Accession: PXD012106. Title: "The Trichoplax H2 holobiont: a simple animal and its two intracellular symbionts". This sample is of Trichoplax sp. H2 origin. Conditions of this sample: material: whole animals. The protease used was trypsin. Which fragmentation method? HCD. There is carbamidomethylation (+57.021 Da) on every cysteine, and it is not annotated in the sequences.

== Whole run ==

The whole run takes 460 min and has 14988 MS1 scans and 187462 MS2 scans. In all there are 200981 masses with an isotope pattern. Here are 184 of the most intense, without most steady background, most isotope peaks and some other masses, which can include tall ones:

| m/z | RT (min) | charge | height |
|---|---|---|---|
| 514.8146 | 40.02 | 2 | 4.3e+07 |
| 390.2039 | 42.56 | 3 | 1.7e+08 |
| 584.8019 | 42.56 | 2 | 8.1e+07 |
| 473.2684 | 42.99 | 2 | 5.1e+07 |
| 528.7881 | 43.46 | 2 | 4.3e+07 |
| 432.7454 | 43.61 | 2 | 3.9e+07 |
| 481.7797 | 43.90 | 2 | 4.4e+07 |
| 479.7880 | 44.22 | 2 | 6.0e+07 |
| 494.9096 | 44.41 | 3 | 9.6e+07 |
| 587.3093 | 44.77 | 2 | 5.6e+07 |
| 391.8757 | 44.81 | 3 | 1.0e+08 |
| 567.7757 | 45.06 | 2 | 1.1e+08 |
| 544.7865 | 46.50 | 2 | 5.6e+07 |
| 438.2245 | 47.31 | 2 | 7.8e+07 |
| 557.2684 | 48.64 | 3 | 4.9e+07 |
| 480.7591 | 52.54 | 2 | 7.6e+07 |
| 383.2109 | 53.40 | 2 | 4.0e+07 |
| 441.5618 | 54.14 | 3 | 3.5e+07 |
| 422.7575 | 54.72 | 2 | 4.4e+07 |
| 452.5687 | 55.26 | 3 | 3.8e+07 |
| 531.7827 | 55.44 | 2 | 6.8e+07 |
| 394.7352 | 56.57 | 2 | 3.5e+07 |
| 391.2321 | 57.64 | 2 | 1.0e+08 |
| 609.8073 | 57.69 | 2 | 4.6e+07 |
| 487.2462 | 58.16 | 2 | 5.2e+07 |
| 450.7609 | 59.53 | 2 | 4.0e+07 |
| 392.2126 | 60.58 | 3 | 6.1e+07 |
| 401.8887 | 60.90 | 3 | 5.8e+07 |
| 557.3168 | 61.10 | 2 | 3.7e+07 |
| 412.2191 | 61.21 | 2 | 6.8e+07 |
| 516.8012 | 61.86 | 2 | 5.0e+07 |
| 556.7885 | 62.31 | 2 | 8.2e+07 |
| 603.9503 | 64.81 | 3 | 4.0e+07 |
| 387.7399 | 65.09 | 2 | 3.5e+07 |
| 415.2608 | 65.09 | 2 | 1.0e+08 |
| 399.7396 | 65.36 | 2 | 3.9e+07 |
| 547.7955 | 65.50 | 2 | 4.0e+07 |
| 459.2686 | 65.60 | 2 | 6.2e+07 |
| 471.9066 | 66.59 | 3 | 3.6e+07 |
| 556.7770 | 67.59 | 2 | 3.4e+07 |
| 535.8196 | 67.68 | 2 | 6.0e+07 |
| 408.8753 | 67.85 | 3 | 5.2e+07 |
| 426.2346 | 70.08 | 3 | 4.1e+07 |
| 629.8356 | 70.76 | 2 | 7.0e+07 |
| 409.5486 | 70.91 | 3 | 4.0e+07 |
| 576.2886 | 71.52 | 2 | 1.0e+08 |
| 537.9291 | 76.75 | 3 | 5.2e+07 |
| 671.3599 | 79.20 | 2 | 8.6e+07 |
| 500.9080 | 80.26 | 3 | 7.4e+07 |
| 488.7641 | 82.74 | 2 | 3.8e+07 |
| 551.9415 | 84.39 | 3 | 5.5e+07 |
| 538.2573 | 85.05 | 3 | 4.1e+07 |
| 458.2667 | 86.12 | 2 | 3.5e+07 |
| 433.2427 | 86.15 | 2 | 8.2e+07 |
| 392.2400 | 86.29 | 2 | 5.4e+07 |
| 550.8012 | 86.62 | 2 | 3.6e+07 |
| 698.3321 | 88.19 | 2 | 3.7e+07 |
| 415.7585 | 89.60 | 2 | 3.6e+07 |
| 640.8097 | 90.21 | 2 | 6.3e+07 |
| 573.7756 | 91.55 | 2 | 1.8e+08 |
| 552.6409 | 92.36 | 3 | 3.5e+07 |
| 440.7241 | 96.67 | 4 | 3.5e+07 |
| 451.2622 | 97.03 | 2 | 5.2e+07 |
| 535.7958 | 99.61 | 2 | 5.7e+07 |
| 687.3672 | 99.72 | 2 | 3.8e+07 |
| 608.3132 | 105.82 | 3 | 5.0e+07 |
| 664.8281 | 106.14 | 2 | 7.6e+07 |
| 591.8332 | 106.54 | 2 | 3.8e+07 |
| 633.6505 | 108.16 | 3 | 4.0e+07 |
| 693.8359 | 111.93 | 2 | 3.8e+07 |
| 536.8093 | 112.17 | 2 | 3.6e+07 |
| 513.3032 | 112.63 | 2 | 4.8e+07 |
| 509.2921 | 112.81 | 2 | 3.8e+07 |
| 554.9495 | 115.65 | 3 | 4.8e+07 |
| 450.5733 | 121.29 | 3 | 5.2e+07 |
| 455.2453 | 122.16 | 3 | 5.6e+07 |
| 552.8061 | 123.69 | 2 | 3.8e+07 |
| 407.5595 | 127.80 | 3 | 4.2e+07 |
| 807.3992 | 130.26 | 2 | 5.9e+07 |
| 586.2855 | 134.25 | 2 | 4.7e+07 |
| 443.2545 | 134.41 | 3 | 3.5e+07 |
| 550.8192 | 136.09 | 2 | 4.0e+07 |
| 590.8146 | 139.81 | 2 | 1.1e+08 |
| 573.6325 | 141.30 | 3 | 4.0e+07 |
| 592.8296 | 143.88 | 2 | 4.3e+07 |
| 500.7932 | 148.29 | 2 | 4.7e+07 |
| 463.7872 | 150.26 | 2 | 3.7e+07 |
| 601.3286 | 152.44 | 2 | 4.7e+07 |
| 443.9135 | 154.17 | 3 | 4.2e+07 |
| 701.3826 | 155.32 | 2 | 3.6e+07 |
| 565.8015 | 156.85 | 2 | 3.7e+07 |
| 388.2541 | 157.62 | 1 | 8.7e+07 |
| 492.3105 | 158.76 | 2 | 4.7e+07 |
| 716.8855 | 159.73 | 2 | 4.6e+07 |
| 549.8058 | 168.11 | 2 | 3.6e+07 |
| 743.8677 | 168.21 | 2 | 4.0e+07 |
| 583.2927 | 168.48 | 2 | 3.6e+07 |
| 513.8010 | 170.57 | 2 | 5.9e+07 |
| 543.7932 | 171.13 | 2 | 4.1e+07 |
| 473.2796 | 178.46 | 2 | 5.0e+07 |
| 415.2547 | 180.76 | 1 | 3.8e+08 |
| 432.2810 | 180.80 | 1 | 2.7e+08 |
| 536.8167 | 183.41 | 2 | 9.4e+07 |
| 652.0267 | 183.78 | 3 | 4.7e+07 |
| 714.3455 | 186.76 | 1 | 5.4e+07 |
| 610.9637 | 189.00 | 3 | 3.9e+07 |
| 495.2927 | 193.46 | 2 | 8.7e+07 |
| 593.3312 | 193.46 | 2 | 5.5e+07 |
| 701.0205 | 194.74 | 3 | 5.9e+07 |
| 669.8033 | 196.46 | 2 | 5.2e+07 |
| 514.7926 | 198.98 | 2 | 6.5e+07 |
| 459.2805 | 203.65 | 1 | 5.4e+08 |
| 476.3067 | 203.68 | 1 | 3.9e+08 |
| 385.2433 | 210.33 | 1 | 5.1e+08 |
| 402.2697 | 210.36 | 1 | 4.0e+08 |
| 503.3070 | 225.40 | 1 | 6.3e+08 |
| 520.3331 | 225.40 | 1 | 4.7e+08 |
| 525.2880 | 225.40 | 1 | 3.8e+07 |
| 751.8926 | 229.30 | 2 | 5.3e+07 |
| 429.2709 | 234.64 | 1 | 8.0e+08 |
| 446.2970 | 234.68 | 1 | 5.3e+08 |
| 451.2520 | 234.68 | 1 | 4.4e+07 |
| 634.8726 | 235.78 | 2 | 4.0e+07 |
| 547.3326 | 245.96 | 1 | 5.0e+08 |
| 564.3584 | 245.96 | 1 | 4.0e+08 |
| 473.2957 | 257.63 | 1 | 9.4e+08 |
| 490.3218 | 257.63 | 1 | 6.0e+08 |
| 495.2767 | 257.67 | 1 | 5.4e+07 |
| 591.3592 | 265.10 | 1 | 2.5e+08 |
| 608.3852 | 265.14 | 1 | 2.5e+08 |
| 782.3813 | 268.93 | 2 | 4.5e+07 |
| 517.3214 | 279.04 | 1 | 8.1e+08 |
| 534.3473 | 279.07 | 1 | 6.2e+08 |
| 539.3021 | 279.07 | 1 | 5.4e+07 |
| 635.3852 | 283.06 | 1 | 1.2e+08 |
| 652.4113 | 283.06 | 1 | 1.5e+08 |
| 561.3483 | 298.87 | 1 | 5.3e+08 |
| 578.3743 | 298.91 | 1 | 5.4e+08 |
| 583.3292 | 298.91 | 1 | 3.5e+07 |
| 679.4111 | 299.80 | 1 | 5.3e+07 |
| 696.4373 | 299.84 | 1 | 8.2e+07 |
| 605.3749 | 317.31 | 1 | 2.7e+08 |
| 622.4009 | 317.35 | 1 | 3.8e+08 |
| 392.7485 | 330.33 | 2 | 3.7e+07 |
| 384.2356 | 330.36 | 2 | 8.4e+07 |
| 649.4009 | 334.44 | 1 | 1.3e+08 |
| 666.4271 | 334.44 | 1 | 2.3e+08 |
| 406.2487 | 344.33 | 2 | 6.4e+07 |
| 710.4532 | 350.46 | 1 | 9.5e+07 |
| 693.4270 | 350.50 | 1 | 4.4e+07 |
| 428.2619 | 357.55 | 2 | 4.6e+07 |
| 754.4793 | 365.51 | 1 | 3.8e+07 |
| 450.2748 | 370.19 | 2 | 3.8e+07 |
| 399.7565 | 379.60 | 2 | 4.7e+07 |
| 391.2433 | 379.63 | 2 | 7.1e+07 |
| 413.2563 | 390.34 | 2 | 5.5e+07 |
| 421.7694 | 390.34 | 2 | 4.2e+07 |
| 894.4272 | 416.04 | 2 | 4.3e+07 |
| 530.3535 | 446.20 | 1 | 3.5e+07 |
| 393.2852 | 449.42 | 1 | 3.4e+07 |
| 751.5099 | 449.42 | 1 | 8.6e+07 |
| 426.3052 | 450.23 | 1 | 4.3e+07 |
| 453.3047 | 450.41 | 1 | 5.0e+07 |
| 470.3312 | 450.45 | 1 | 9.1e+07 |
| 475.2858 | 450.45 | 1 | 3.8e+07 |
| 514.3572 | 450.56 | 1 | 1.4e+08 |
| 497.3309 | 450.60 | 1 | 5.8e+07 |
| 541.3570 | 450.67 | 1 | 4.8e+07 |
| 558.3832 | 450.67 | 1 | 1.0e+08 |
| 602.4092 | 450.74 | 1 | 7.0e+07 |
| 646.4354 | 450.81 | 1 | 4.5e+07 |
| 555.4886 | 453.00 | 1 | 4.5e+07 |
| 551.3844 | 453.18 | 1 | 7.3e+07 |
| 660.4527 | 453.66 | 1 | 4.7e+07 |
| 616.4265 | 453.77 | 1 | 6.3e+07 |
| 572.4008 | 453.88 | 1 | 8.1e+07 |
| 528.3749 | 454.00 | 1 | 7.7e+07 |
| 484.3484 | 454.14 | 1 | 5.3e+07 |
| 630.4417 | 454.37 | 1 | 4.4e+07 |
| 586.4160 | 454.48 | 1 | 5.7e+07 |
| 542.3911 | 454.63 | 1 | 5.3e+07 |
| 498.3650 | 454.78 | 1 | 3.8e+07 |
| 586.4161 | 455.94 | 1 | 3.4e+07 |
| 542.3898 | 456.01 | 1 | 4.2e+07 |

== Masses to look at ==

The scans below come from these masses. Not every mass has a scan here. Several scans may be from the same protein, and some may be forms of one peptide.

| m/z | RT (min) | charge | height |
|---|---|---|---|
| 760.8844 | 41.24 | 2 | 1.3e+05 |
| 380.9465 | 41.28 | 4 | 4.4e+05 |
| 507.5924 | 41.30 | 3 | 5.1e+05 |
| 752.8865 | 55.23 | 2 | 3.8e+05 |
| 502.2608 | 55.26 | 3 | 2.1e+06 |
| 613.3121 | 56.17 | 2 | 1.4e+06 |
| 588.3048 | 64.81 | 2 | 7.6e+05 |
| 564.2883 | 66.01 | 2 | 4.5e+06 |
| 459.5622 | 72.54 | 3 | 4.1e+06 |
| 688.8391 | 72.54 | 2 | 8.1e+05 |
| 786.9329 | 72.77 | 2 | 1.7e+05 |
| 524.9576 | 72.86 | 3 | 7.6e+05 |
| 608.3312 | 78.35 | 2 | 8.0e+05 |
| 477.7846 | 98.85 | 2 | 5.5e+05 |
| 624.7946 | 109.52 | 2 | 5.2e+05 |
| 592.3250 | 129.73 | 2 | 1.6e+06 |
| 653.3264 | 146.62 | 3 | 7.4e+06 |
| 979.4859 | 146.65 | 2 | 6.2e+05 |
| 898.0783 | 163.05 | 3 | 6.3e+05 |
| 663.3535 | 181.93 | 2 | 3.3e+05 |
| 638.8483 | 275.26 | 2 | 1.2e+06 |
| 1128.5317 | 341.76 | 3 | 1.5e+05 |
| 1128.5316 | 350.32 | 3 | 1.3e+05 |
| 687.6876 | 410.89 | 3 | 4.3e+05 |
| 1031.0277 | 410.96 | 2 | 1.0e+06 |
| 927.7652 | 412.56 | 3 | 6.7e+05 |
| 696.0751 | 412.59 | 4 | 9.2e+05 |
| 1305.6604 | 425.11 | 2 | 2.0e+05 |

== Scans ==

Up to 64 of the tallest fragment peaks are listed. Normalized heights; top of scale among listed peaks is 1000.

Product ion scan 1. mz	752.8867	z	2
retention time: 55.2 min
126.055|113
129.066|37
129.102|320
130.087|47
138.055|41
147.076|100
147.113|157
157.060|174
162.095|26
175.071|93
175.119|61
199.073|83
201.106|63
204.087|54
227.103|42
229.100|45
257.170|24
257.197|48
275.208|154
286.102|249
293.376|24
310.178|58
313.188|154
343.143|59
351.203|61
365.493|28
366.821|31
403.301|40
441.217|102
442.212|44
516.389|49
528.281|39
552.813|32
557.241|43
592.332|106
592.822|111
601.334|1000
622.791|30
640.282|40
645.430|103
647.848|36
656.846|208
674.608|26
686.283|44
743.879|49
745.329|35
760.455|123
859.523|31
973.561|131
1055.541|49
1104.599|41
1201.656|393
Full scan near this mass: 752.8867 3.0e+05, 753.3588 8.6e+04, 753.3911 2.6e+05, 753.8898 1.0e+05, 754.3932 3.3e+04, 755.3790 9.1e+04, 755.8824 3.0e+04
Leading candidate: SSEPMNVDEIKKK - very high, 99%
Protein: Nucleophosmin (TRIADDRAFT_58657, B3S3B2, Trichoplax adhaerens)
Peak labels:
y1 147.113
y2 275.208
y3 403.301
y4 516.389
y5 645.430
y6 760.455
y7 859.523
y8 973.561
y9 1104.599
y9²⁺ 552.813
y10 1201.656
y10²⁺ 601.334
b2 175.071
b7 745.329
y1-H2O 129.102
y1-NH3 130.087
y2-H2O 257.197
y10-H2O²⁺ 592.332
y10-NH3²⁺ 592.822
y11-H2O²⁺ 656.846
b2-H2O 157.060
b3-H2O 286.102
a2 147.076
prec-H2O²⁺ 743.879
int(PM-CO) 201.106
int(EP) 227.103
int(PM) 229.100
int(PMN) 343.143
int(PMNV) 442.212
int(PMNVD) 557.241
int(PMNVDE) 686.283

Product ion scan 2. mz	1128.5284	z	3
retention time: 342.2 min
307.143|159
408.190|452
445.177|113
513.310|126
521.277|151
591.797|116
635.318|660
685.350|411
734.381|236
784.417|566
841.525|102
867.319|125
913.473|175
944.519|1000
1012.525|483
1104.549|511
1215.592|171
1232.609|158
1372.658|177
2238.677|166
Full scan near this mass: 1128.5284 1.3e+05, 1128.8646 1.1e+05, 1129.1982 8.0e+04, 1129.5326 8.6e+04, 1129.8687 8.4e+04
Leading candidate: KDEVNVVEVCTVDYSGEEVQCPIVNLTCK - high, 90%
Protein: Nucleophosmin (TRIADDRAFT_58657, B3S3B2, Trichoplax adhaerens)
Peak labels:
y2 307.143
y3 408.190
y4 521.277
y5 635.318
y6 734.381
y8 944.519
y9 1104.549
y10 1232.609
b6 685.350
b7 784.417
b8 913.473
b9 1012.525
b12 1372.658
y10-NH3 1215.592

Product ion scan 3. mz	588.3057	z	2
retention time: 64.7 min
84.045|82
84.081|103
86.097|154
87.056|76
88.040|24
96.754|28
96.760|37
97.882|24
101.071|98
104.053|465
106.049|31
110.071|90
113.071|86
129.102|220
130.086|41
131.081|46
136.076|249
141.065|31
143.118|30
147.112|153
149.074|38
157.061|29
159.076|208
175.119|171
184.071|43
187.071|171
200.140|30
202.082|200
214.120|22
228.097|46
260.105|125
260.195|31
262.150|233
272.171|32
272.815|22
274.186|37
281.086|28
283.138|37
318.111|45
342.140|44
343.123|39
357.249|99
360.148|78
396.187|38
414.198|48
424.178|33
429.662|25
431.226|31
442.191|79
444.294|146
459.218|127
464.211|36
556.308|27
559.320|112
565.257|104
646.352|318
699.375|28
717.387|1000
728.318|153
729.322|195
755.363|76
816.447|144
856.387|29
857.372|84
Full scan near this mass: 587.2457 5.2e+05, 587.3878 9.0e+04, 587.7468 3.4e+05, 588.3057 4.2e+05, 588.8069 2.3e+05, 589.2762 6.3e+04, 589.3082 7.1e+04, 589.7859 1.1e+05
Leading candidate: ASSNVASDAVVR - very high, 99%
Protein: CD109 antigen (TRIADDRAFT_55768, B3RVT5, Trichoplax adhaerens)
Peak labels:
y1 175.119
y2 274.186
y4 444.294
y5 559.320
y6 646.352
y7 717.387
y8 816.447
b2 159.076
b4 360.148
b5 459.218
y7-H2O 699.375
b2-H2O 141.065
b3-H2O 228.097
b4-H2O 342.140
b4-NH3 343.123
b5-NH3 442.191
a2 131.081
a5 431.226
imm. N 87.056
imm. D 88.040
Likely interfering peptide: DAMQYTSDSR [z=2] - b2 187.071, y2 262.150, b3 318.111, y4 464.211, y5 565.257, y6 728.318

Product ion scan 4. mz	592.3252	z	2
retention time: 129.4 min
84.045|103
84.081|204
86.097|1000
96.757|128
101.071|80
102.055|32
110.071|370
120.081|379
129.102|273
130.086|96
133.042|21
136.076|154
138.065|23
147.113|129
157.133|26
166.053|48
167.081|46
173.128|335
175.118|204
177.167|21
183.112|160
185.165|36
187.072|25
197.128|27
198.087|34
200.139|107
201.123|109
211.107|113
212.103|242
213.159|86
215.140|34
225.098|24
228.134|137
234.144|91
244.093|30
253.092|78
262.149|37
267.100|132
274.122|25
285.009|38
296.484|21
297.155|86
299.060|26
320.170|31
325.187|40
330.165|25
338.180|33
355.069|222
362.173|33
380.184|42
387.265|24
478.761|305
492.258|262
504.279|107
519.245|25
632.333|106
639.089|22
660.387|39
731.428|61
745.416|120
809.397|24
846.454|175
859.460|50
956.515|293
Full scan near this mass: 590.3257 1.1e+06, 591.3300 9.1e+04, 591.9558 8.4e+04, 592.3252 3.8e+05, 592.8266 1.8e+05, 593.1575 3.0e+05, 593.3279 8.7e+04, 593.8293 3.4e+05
Leading candidate: INPNLQELSR - very high, 99%
Protein: EF-hand domain-containing protein (TRIADDRAFT_51942, B3RLA9, Trichoplax adhaerens)
Peak labels:
y1 175.118
y2 262.149
y4 504.279
y5 632.333
y6 745.416
y7 859.460
y8 956.515
y8²⁺ 478.761
b2 228.134
b3 325.187
b2-NH3 211.107
a2 200.139
int(ELS) 330.165
imm. E-H2O 84.045
imm. L/I 86.097
imm. Q 101.071
imm. E 102.055

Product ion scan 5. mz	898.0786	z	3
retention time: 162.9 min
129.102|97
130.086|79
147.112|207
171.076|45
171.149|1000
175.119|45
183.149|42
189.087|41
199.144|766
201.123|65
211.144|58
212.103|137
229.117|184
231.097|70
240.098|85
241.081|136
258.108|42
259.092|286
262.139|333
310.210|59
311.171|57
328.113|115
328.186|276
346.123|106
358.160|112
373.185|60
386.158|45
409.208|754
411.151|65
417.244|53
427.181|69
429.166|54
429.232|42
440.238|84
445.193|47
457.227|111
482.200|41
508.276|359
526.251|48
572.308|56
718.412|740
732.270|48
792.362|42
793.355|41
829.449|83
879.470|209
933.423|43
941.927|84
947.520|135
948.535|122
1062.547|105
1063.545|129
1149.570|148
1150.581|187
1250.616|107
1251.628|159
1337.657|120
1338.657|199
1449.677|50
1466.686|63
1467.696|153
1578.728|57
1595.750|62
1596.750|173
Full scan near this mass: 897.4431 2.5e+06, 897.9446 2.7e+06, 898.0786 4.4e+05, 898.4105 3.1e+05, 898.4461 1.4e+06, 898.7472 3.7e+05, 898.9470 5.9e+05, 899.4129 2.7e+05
Leading candidate: QQENPNVPFQNTDGEDPHEVIER - low, 60%
Protein: EF-hand domain-containing protein (TRIADDRAFT_51942, B3RLA9, Trichoplax adhaerens), if the peptide is right
Peak labels:
y1 175.119
y3 417.244
y7 879.470
y7²⁺ 440.238
y16²⁺ 941.927
y16-NH3²⁺ 933.423
b2-NH3 240.098
b4-H2O 482.200
b7-H2O 792.362
b7-NH3 793.355
Likely interfering peptide: VVEESTSDTQPIVFDK [z=2] - y1 147.112, b2 199.144, y2 262.139, b3 328.186, y3 409.208, b4 457.227, y4 508.276, y6 718.412, y8 947.520, y9 1062.547, y10 1149.570, y12 1337.657, y14 1595.750

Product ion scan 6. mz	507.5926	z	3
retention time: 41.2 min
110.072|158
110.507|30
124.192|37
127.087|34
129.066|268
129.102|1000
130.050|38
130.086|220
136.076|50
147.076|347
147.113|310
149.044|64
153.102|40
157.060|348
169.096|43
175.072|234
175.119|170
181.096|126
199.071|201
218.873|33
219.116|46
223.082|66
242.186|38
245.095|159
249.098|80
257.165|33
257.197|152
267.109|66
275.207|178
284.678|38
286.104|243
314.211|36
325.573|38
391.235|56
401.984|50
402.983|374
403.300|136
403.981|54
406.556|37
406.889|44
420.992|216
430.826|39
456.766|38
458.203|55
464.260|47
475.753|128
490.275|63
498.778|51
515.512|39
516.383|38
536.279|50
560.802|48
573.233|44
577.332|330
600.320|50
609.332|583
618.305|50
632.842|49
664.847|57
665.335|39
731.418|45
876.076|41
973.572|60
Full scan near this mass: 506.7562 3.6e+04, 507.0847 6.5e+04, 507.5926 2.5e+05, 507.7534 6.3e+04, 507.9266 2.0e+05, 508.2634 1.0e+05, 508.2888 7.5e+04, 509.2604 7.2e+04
Against scan 1, the neutral mass is about 16.00 Da heavier. The peaks in common include that scan's b2, y1, y2, y3, y4 and y8. Shifted by that mass, divided by the ion's charge: that scan's y9²⁺ to 560.802, y10²⁺ to 609.332.
Leading candidate: SSEPM(ox)NVDEIKKK - very high, 99%
Protein: Nucleophosmin (TRIADDRAFT_58657, B3S3B2, Trichoplax adhaerens)
Peak labels:
y1 147.113
y2 275.207
y3 403.300
y4 516.383
y8 973.572
y9²⁺ 560.802
y10²⁺ 609.332
y10³⁺ 406.556
b2 175.072
y1-H2O 129.102
y1-NH3 130.086
y2-H2O 257.197
y5-H2O²⁺ 314.211
y10-CH4SO²⁺ 577.332
y10-H2O²⁺ 600.320
y11-H2O²⁺ 664.847
y11-NH3²⁺ 665.335
b2-H2O 157.060
b3-H2O 286.104
a2 147.076
int(PM(ox)NV) 458.203
int(PM(ox)NVD) 573.233
y10³⁺+i 406.889

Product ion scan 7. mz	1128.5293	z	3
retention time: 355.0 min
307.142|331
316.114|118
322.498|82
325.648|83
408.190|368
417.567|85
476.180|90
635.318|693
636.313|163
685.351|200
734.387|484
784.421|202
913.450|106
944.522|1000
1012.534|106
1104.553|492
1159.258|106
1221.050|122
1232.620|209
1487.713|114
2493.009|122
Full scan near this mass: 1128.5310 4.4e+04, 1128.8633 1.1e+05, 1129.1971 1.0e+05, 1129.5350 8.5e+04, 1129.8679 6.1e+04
The same precursor as scan 2, but 13 min later. Recurring here: that scan's b9, y2, y3, y5, y6, y8, y9 and y10.
Leading candidate: KDEVNVVEVCTVDYSGEEVQCPIVNLTCK - high, 90%
Protein: Nucleophosmin (TRIADDRAFT_58657, B3S3B2, Trichoplax adhaerens)
Peak labels:
y2 307.142
y3 408.190
y5 635.318
y6 734.387
y8 944.522
y9 1104.553
y10 1232.620
b6 685.351
b7 784.421
b8 913.450
b9 1012.534
b13 1487.713
int(GEE) 316.114
int(CTVD) 476.180

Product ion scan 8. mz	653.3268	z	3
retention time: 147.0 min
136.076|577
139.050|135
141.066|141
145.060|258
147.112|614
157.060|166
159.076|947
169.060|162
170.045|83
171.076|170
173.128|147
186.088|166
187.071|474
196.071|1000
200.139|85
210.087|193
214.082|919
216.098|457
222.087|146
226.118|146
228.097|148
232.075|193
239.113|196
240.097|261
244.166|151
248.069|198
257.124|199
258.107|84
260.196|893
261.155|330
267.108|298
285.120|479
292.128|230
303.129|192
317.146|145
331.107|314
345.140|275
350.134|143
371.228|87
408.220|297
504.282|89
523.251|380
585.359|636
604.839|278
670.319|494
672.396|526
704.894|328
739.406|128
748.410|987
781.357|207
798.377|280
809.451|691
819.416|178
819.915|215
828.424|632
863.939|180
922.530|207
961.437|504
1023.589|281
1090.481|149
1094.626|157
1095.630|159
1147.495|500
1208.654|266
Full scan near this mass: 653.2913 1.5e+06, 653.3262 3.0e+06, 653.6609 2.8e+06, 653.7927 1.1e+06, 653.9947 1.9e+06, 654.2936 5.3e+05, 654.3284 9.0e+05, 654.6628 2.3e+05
Leading candidate: GSSACSTVNATLHSPVELK - very high, 99%
Protein: Nucleophosmin (TRIADDRAFT_58657, B3S3B2, Trichoplax adhaerens)
Peak labels:
y1 147.112
y2 260.196
y5 585.359
y6 672.396
y7 809.451
y8 922.530
y9 1023.589
y10 1094.626
y11 1208.654
y11²⁺ 604.839
y13²⁺ 704.894
y14²⁺ 748.410
y15²⁺ 828.424
y16²⁺ 863.939
b2 145.060
b4 303.129
y3-H2O 371.228
y14-H2O²⁺ 739.406
y15-H2O²⁺ 819.416
y15-NH3²⁺ 819.915
b3-H2O 214.082
b4-H2O 285.120
int(NA) 186.088
int(AC) 232.075
int(CS) 248.069
y10+i 1095.630
Likely interfering peptide: SAGEYQFDFNK [z=2] - b2 159.076, b3 216.098, y2 261.155, b4 345.140, y3 408.220, y4 523.251, y5 670.319, y6 798.377, y7 961.437, y8 1090.481

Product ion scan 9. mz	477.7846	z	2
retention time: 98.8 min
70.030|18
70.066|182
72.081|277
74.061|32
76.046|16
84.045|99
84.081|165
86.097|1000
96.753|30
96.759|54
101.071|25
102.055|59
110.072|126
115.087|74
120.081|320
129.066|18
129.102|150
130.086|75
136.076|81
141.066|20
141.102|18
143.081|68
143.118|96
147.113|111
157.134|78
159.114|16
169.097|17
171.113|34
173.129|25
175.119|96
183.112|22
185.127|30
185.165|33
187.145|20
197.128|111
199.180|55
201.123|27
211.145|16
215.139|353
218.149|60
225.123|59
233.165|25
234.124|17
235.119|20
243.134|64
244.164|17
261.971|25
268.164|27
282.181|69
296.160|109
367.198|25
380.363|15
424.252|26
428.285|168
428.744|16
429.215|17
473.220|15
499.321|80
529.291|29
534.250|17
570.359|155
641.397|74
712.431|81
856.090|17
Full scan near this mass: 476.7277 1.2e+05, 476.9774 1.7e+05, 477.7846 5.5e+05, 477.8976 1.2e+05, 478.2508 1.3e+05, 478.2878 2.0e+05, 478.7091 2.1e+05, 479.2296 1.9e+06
Leading candidate: ELAAAAPIAK - very high, 99%
Protein: CD109 antigen (TRIADDRAFT_55768, B3RVT5, Trichoplax adhaerens)
Peak labels:
y1 147.113
y2 218.149
y4 428.285
y5 499.321
y6 570.359
y7 641.397
y8 712.431
b2 243.134
y1-H2O 129.102
y1-NH3 130.086
y2-NH3 201.123
b2-H2O 225.123
b3-H2O 296.160
b4-H2O 367.198
a1 102.055
a2 215.139
int(AA-CO) 115.087
int(AP-CO) 141.102
int(AA) 143.081
int(LA-CO) 157.134
int(AP) 169.097
int(LA) 185.127
int(PI) 211.145
int(API) 282.181
imm. P 70.066
imm. E-H2O 84.045
imm. K-NH3 84.081
imm. L/I 86.097

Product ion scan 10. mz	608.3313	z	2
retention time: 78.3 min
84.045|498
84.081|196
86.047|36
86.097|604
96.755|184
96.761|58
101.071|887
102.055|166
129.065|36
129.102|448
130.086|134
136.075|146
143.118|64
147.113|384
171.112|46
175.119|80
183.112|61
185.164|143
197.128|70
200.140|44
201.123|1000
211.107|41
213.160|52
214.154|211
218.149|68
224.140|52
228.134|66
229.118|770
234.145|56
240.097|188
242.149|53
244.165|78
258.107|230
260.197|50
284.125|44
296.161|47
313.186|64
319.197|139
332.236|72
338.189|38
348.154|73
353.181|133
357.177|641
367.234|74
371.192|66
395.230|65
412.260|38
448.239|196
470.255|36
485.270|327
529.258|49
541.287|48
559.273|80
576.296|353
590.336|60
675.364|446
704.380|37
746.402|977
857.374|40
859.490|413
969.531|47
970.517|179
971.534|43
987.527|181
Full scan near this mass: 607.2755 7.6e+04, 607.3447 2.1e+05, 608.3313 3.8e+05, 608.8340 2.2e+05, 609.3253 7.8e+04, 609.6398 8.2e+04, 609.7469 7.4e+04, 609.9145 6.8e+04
Leading candidate: VEQLAVQETAK - very high, 99%
Protein: EF-hand domain-containing protein (TRIADDRAFT_51942, B3RLA9, Trichoplax adhaerens)
Peak labels:
y1 147.113
y2 218.149
y3 319.197
y4 448.239
y5 576.296
y6 675.364
y6²⁺ 338.189
y7 746.402
y8 859.490
b2 229.118
b3 357.177
b4 470.255
y1-H2O 129.102
y1-NH3 130.086
y2-H2O 200.140
y5-NH3 559.273
y9-H2O 969.531
y9-NH3 970.517
y9-H2O²⁺ 485.270
b2-H2O 211.107
a2 201.123
int(AV-CO) 143.118
int(AV) 171.112
int(QL-CO) 214.154
int(VQ) 228.134
int(EQ-H2O) 240.097
int(QL) 242.149
int(EQ) 258.107
int(QLA) 313.186
int(EQL-H2O) 353.181
int(EQL) 371.192
imm. E-H2O 84.045
imm. K-NH3 84.081
imm. L/I 86.097
imm. Q 101.071
imm. E 102.055

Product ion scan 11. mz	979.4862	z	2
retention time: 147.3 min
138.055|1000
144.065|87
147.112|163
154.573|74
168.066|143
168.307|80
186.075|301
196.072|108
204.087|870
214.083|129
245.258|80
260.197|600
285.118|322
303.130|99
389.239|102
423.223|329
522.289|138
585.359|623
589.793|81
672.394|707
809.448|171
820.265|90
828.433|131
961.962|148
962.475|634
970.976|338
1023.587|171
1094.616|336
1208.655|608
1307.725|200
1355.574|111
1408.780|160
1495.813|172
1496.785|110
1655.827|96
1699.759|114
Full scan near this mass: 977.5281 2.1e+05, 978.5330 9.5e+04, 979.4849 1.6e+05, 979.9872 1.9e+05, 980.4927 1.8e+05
Same neutral mass as scan 8, at another charge and at about the same time. Recurring here: that scan's y2, y5, y6, y7, y9, y10, y11 and y15²⁺.
Leading candidate: GSSACSTVNATLHSPVELK - very high, 99%
Protein: Nucleophosmin (TRIADDRAFT_58657, B3S3B2, Trichoplax adhaerens)
Peak labels:
y1 147.112
y2 260.197
y3 389.239
y5 585.359
y6 672.394
y7 809.448
y9 1023.587
y10 1094.616
y11 1208.655
y12 1307.725
y13 1408.780
y14 1495.813
y15 1655.827
y15²⁺ 828.433
b4 303.130
b3-H2O 214.083
b4-H2O 285.118
b14-H2O 1355.574
prec-NH3²⁺ 970.976

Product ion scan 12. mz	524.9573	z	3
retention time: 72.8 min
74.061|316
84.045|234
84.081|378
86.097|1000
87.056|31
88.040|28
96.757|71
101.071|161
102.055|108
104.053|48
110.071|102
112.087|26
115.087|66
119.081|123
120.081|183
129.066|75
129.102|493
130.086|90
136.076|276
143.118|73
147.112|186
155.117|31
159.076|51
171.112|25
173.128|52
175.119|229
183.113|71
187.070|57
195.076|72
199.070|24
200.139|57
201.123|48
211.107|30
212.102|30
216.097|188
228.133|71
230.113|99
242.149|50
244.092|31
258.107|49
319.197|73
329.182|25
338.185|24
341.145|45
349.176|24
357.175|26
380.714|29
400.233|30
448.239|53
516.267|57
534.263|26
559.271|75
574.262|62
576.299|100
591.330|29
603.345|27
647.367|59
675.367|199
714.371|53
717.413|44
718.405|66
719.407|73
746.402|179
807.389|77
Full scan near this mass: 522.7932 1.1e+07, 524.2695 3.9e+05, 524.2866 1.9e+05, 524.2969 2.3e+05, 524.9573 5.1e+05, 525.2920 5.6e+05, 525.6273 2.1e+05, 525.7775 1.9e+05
Compared with scan 10, the neutral mass is about 357.20 Da heavier. Shared peaks include scan 10's y1, y3, y4, y5, y6, y6²⁺ and y7. Shifted by that mass: that scan's b3 to 714.371 (b6 here).
Leading candidate: TQKVEQLAVQETAK - very high, 99%
Protein: EF-hand domain-containing protein (TRIADDRAFT_51942, B3RLA9, Trichoplax adhaerens)
Peak labels:
y1 147.112
y1²⁺ 74.061
y3 319.197
y4 448.239
y5 576.299
y6 675.367
y6²⁺ 338.185
y7 746.402
b2 230.113
b6 714.371
y1-H2O 129.102
y1-NH3 130.086
y2-H2O 200.139
y2-NH3 201.123
y5-NH3 559.271
y6-H2O²⁺ 329.182
b2-H2O 212.102
b6-NH3²⁺ 349.176
int(VEQ) 357.175
imm. E-H2O 84.045
imm. K-NH3 84.081
imm. L/I 86.097
imm. Q 101.071
imm. E 102.055

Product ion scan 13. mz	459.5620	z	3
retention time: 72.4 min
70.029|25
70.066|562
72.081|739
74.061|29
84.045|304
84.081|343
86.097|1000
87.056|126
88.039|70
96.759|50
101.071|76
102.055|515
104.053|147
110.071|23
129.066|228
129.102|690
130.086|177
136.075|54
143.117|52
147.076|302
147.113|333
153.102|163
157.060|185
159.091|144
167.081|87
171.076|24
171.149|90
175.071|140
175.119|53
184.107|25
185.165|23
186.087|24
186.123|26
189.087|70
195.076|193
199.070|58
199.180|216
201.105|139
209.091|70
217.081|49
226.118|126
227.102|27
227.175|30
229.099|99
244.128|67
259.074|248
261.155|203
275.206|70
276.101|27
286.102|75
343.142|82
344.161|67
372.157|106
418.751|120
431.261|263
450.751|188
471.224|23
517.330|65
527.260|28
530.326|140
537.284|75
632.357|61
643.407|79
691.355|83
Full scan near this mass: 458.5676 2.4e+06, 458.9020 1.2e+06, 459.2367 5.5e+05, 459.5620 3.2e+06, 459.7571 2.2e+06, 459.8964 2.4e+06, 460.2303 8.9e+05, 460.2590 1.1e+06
Relative to scan 1, this peptide measures about 128.09 Da lighter. Recurring here: scan 1's b2, y1 and y2. Moved by the same mass, divided by the ion's charge: scan 1's y5 to 517.330 (y4 here), y6 to 632.357 (y5 here), y10²⁺ to 537.284 (y9²⁺ here).
Leading candidate: SSEPMNVDEIKK - very high, 99%
Protein: Nucleophosmin (TRIADDRAFT_58657, B3S3B2, Trichoplax adhaerens)
Peak labels:
y1 147.113
y1²⁺ 74.061
y2 275.206
y4 517.330
y5 632.357
y9²⁺ 537.284
b2 175.071
y1-H2O 129.102
y1-NH3 130.086
b2-H2O 157.060
b3-H2O 286.102
a2 147.076
int(PMN) 343.142
imm. P 70.066
imm. V 72.081
imm. E-H2O 84.045
imm. K-NH3 84.081
imm. L/I 86.097
imm. N 87.056
imm. D 88.039
imm. E 102.055
imm. M 104.053

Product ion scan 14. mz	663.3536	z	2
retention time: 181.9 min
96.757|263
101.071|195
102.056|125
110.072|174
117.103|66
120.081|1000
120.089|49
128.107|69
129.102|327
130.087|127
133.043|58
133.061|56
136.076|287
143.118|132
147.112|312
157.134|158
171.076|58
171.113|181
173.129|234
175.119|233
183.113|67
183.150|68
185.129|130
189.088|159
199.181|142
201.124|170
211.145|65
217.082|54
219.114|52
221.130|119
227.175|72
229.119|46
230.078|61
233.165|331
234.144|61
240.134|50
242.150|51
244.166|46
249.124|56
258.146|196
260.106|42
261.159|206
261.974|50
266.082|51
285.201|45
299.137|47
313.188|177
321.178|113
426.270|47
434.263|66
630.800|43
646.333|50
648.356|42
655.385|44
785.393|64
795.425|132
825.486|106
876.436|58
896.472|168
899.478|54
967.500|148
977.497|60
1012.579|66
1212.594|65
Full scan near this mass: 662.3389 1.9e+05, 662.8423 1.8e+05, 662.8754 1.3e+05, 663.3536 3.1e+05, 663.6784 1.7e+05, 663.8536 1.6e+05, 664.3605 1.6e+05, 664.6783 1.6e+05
Leading candidate: IGSTATFDVLSSK - very high, 99%
Protein: CD109 antigen (TRIADDRAFT_55768, B3RVT5, Trichoplax adhaerens)
Peak labels:
y1 147.112
y2 234.144
y3 321.178
y4 434.263
y6 648.356
y7 795.425
y8 896.472
y9 967.500
y12 1212.594
b2 171.113
b3 258.146
y1-H2O 129.102
y1-NH3 130.087
b3-H2O 240.134
a2 143.118
imm. F 120.081

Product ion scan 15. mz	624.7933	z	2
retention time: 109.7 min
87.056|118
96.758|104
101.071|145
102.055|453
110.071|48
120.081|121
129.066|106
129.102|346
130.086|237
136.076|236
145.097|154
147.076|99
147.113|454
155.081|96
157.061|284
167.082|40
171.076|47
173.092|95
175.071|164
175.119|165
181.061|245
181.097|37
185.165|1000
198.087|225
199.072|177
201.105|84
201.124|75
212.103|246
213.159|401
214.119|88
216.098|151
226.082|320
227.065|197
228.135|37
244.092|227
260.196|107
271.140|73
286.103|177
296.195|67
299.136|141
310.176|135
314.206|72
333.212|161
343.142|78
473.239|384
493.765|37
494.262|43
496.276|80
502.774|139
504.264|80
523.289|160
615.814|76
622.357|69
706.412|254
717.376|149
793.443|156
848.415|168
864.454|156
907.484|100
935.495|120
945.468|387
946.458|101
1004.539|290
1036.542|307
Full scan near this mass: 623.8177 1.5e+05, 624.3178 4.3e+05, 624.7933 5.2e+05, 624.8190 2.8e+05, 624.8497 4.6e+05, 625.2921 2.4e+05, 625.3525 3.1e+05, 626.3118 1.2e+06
Against scan 13, the neutral mass is about 128.09 Da lighter. Shared peaks include scan 13's b2 and y1. Shifted by that mass, divided by the ion's charge: that scan's y5 to 504.264 (y4 here), y9²⁺ to 473.239 (y8²⁺ here).
Leading candidate: SSEPMNVDEIK - very high, 99%
Protein: Nucleophosmin (TRIADDRAFT_58657, B3S3B2, Trichoplax adhaerens)
Peak labels:
y1 147.113
y2 260.196
y4 504.264
y6 717.376
y7 848.415
y8 945.468
y8²⁺ 473.239
b2 175.071
y1-H2O 129.102
y1-NH3 130.086
b2-H2O 157.061
b3-H2O 286.103
a2 147.076
int(PMN) 343.142
imm. N 87.056
imm. E 102.055
Likely interfering peptide: LVTANQVNVYK [z=2] - b2 213.159, y2 310.176, b3 314.206, y4 523.289, y5 622.357, y7 864.454, y8 935.495, y9 1036.542

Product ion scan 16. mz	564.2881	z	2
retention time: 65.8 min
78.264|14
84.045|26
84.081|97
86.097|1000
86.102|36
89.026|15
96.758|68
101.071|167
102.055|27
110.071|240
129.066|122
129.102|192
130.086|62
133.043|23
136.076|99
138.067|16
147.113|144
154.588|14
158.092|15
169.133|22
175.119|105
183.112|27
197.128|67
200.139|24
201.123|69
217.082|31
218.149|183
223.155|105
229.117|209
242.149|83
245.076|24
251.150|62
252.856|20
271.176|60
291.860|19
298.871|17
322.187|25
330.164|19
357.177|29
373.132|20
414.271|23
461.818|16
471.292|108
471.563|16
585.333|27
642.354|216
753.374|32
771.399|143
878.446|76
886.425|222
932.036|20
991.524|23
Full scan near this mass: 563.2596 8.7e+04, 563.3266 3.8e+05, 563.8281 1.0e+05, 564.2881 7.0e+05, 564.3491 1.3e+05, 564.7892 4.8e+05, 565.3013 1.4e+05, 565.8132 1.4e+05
Leading candidate: GALDEGNGPVAK - very high, 99%
Protein: Nucleophosmin (TRIADDRAFT_58657, B3S3B2, Trichoplax adhaerens)
Peak labels:
y1 147.113
y2 218.149
y4 414.271
y5 471.292
y6 585.333
y7 642.354
y8 771.399
y9 886.425
b2 129.066
b3 242.149
b4 357.177
y1-H2O 129.102
y1-NH3 130.086
y2-H2O 200.139
y2-NH3 201.123
a2 101.071
int(PV-CO) 169.133
int(PV) 197.128
int(DE-CO) 217.082
int(LD) 229.117
int(DE) 245.076
imm. E-H2O 84.045
imm. K-NH3 84.081
imm. L/I 86.097
imm. E 102.055

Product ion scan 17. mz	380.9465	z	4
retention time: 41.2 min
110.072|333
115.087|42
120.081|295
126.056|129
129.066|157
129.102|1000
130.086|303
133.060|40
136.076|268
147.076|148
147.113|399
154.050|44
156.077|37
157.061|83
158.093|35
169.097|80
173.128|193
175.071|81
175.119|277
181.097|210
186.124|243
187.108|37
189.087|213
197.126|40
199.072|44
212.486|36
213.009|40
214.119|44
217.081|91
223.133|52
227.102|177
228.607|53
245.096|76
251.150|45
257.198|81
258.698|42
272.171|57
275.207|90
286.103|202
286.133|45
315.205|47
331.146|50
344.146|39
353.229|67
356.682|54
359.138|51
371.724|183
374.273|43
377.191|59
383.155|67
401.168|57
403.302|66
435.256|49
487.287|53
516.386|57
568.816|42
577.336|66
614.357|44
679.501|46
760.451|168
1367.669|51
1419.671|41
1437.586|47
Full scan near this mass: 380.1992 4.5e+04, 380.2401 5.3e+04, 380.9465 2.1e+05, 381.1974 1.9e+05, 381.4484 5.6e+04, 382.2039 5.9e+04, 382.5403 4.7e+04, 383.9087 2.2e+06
The same neutral mass as scan 6, at another charge and at about the same time. Shared peaks include scan 6's b2, y1, y2, y3 and y4.
Leading candidate: SSEPM(ox)NVDEIKKK - very high, 99%
Protein: Nucleophosmin (TRIADDRAFT_58657, B3S3B2, Trichoplax adhaerens)
Peak labels:
y1 147.113
y2 275.207
y3 403.302
y4 516.386
y4²⁺ 258.698
y6 760.451
y8²⁺ 487.287
b2 175.071
b4 401.168
y1-H2O 129.102
y1-NH3 130.086
y2-H2O 257.198
y6-H2O²⁺ 371.724
b2-H2O 157.061
b3-H2O 286.103
b4-H2O 383.155
a2 147.076
int(VDE) 344.146
int(PM(ox)N) 359.138

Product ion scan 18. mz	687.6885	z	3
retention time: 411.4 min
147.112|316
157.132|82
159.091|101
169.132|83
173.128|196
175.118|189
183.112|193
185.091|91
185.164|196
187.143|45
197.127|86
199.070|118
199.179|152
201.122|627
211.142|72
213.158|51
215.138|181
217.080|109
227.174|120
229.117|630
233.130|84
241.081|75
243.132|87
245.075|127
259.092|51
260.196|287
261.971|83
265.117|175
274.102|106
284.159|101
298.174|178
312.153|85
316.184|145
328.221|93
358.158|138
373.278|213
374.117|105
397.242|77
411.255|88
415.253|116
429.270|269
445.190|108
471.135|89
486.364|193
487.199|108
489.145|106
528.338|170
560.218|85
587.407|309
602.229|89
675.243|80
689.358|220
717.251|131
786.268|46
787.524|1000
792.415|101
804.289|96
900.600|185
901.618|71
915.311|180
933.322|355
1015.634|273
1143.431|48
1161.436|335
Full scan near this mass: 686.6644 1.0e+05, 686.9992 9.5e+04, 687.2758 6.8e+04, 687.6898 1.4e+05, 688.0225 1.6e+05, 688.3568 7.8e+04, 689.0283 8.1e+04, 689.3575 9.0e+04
Leading candidate: LDEEDDSELDIVTTLLIK - very high, 99%
Protein: Nucleophosmin (TRIADDRAFT_58657, B3S3B2, Trichoplax adhaerens)
Peak labels:
y1 147.112
y2 260.196
y3 373.278
y3²⁺ 187.143
y4 486.364
y5 587.407
y7 787.524
y8 900.600
y9 1015.634
b2 229.117
b3 358.158
b4 487.199
b5 602.229
b6 717.251
b7 804.289
b8 933.322
b10 1161.436
b7-H2O 786.268
b8-H2O 915.311
b10-H2O 1143.431
a2 201.122
int(IV-CO) 185.164
int(TL-H2O) 197.127
int(SE-H2O) 199.070
int(LL-CO) 199.179
int(IV) 213.158
int(TL) 215.138
int(SE) 217.080
int(LL) 227.174
int(EE-H2O) 241.081
int(EL) 243.132
int(DE) 245.075
int(EE) 259.092
int(TTL-H2O) 298.174
int(TTL) 316.184
int(TLL) 328.221
int(DEE) 374.117
int(IVTT) 415.253
int(TTLL) 429.270
int(DSEL) 445.190
int(DEED) 489.145

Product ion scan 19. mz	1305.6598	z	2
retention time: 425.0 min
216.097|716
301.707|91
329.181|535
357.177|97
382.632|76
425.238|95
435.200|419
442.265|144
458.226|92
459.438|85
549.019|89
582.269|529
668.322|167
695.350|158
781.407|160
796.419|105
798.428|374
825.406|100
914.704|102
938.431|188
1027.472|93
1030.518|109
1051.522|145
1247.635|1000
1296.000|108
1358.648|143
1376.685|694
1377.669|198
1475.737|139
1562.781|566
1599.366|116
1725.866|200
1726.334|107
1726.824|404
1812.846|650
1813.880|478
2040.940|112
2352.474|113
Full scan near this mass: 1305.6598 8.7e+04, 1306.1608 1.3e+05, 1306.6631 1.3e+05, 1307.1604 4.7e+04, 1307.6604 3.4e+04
Leading candidate: no reliable match

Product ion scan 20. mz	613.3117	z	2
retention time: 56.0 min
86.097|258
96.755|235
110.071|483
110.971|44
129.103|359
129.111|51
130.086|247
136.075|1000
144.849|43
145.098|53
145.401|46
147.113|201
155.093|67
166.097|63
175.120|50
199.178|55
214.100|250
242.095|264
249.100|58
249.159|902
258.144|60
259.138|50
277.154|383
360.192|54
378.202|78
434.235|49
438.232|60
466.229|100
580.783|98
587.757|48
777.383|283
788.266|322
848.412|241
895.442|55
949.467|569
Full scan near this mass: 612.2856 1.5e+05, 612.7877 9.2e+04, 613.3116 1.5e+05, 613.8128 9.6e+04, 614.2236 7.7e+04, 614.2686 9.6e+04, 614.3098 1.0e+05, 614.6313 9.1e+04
Leading candidate: YLTATNQATSR - very high, 99%
Protein: CD109 antigen (TRIADDRAFT_55768, B3RVT5, Trichoplax adhaerens)
Peak labels:
y1 175.120
y4 434.235
y7 777.383
y8 848.412
y9 949.467
b2 277.154
b3 378.202
y9-H2O²⁺ 466.229
b3-H2O 360.192
a2 249.159
imm. L/I 86.097
imm. Y 136.075

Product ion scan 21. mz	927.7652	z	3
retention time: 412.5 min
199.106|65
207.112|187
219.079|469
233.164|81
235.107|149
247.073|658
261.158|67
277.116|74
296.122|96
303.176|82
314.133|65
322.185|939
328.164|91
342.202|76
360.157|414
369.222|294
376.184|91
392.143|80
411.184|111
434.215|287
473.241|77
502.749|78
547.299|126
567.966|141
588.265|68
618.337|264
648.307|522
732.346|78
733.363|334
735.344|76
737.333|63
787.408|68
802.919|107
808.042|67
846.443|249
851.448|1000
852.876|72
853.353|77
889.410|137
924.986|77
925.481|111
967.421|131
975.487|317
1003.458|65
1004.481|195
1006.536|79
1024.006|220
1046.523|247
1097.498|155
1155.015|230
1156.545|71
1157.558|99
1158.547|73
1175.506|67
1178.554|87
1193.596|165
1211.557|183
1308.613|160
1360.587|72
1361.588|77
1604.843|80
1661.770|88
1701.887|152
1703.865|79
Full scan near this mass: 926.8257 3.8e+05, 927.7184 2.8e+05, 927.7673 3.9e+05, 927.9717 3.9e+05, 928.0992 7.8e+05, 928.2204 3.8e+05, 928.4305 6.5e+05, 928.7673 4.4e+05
Leading candidate: SFFAAHDLNGDGQLDFAELDAIMQR - very high, 99%
Protein: EF-hand domain-containing protein (TRIADDRAFT_51942, B3RLA9, Trichoplax adhaerens)
Peak labels:
y2 303.176
y3 434.215
y4 547.299
y5 618.337
y6 733.363
y7 846.443
y8 975.487
y9 1046.523
y10 1193.596
y11 1308.613
b2 235.107
b8 889.410
b9 1003.458
b11 1175.506
b13 1360.587
b14²⁺ 737.333
a2 207.112
int(LDF) 376.184
b13+i 1361.588

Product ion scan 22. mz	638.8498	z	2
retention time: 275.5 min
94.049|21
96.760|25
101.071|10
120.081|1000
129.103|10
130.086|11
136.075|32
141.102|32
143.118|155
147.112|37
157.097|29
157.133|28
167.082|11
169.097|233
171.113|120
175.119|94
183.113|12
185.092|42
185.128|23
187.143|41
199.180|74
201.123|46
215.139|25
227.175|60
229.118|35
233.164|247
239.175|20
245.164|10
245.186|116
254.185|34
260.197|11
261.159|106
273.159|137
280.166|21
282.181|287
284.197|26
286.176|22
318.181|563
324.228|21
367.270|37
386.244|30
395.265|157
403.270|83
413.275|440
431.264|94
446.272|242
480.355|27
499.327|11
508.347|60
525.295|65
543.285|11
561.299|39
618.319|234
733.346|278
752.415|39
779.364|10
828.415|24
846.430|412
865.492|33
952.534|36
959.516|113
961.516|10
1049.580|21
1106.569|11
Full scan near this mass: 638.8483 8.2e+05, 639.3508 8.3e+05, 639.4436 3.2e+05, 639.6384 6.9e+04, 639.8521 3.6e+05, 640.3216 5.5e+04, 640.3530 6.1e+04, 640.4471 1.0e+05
Leading candidate: unidentified

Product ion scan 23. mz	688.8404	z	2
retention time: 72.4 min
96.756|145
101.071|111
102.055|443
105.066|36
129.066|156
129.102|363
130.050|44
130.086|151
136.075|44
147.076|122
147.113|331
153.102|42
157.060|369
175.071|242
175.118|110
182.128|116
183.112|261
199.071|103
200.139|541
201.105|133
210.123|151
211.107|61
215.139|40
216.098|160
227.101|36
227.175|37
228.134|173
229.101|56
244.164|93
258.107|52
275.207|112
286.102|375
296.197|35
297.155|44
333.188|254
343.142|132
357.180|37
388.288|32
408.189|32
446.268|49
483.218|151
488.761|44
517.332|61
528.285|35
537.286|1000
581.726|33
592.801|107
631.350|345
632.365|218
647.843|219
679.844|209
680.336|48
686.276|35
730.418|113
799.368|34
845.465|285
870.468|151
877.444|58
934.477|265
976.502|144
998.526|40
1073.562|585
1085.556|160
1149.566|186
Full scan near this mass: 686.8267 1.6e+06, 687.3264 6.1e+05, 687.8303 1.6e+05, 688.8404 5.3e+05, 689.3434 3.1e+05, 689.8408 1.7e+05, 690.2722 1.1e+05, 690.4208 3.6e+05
The same neutral mass as scan 13, at another charge and at about the same time. The peaks in common include scan 13's b2, y1, y2, y4, y5 and y9²⁺.
Leading candidate: SSEPMNVDEIKK - very high, 99%
Protein: Nucleophosmin (TRIADDRAFT_58657, B3S3B2, Trichoplax adhaerens)
Peak labels:
y1 147.113
y2 275.207
y3 388.288
y4 517.332
y5 632.365
y7 845.465
y8 976.502
y8²⁺ 488.761
y9 1073.562
y9²⁺ 537.286
b2 175.071
y1-H2O 129.102
y1-NH3 130.086
y9-H2O²⁺ 528.285
y10-H2O²⁺ 592.801
b2-H2O 157.060
b3-H2O 286.102
a2 147.076
int(PM-CO) 201.105
int(EP) 227.101
int(PM) 229.101
int(PMN) 343.142
int(PMNVDE) 686.276
imm. E 102.055

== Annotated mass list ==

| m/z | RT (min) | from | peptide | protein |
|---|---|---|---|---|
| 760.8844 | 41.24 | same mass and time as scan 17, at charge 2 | SSEPM(ox)NVDEIKKK | Nucleophosmin (B3S3B2) |
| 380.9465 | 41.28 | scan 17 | SSEPM(ox)NVDEIKKK | Nucleophosmin (B3S3B2) |
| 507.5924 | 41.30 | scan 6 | SSEPM(ox)NVDEIKKK | Nucleophosmin (B3S3B2) |
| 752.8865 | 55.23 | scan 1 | SSEPMNVDEIKKK | Nucleophosmin (B3S3B2) |
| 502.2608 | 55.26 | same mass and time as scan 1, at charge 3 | SSEPMNVDEIKKK | Nucleophosmin (B3S3B2) |
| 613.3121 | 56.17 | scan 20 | YLTATNQATSR | CD109 antigen (B3RVT5) |
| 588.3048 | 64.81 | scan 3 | ASSNVASDAVVR | CD109 antigen (B3RVT5) |
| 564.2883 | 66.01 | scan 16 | GALDEGNGPVAK | Nucleophosmin (B3S3B2) |
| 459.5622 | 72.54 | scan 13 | SSEPMNVDEIKK | Nucleophosmin (B3S3B2) |
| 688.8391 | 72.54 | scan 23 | SSEPMNVDEIKK | Nucleophosmin (B3S3B2) |
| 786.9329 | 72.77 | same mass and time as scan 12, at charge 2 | TQKVEQLAVQETAK | EF-hand domain-containing protein (B3RLA9) |
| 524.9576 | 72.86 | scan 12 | TQKVEQLAVQETAK | EF-hand domain-containing protein (B3RLA9) |
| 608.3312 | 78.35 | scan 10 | VEQLAVQETAK | EF-hand domain-containing protein (B3RLA9) |
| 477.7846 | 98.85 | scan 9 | ELAAAAPIAK | CD109 antigen (B3RVT5) |
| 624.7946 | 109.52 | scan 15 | SSEPMNVDEIK | Nucleophosmin (B3S3B2) |
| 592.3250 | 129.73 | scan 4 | INPNLQELSR | EF-hand domain-containing protein (B3RLA9) |
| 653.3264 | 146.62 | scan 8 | GSSACSTVNATLHSPVELK | Nucleophosmin (B3S3B2) |
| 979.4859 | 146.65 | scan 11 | GSSACSTVNATLHSPVELK | Nucleophosmin (B3S3B2) |
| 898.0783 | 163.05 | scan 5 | QQENPNVPFQNTDGEDPHEVIER (uncertain) | EF-hand domain-containing protein (B3RLA9), if the peptide is right |
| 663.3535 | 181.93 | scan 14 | IGSTATFDVLSSK | CD109 antigen (B3RVT5) |
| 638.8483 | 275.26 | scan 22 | unassigned | - |
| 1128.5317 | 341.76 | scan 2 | KDEVNVVEVCTVDYSGEEVQCPIVNLTCK | Nucleophosmin (B3S3B2) |
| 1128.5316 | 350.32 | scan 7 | KDEVNVVEVCTVDYSGEEVQCPIVNLTCK | Nucleophosmin (B3S3B2) |
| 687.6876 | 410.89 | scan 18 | LDEEDDSELDIVTTLLIK | Nucleophosmin (B3S3B2) |
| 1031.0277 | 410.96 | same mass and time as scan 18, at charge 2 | LDEEDDSELDIVTTLLIK | Nucleophosmin (B3S3B2) |
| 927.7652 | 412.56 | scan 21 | SFFAAHDLNGDGQLDFAELDAIMQR | EF-hand domain-containing protein (B3RLA9) |
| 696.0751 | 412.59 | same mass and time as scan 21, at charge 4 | SFFAAHDLNGDGQLDFAELDAIMQR | EF-hand domain-containing protein (B3RLA9) |
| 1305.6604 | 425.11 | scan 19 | unassigned | - |

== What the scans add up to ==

- Scans 1, 2, 6, 7, 8, 11, 13, 15, 16, 17, 18 and 23: 7 peptides of Nucleophosmin (TRIADDRAFT_58657, B3S3B2, Trichoplax adhaerens). These scans cover residues 24-41, 51-98, 143-154 and 167-179 of its 223 residues.
- Scans 3, 9, 14 and 20: 4 peptides of CD109 antigen (TRIADDRAFT_55768, B3RVT5, Trichoplax adhaerens). These scans cover residues 379-391, 768-779, 868-878 and 1095-1104 of its 1373 residues.
- Scans 4, 10, 12 and 21: 4 peptides of EF-hand domain-containing protein (TRIADDRAFT_51942, B3RLA9, Trichoplax adhaerens). These scans cover residues 29-42, 68-77 and 222-246 of its 347 residues. Scan 5 may belong here too.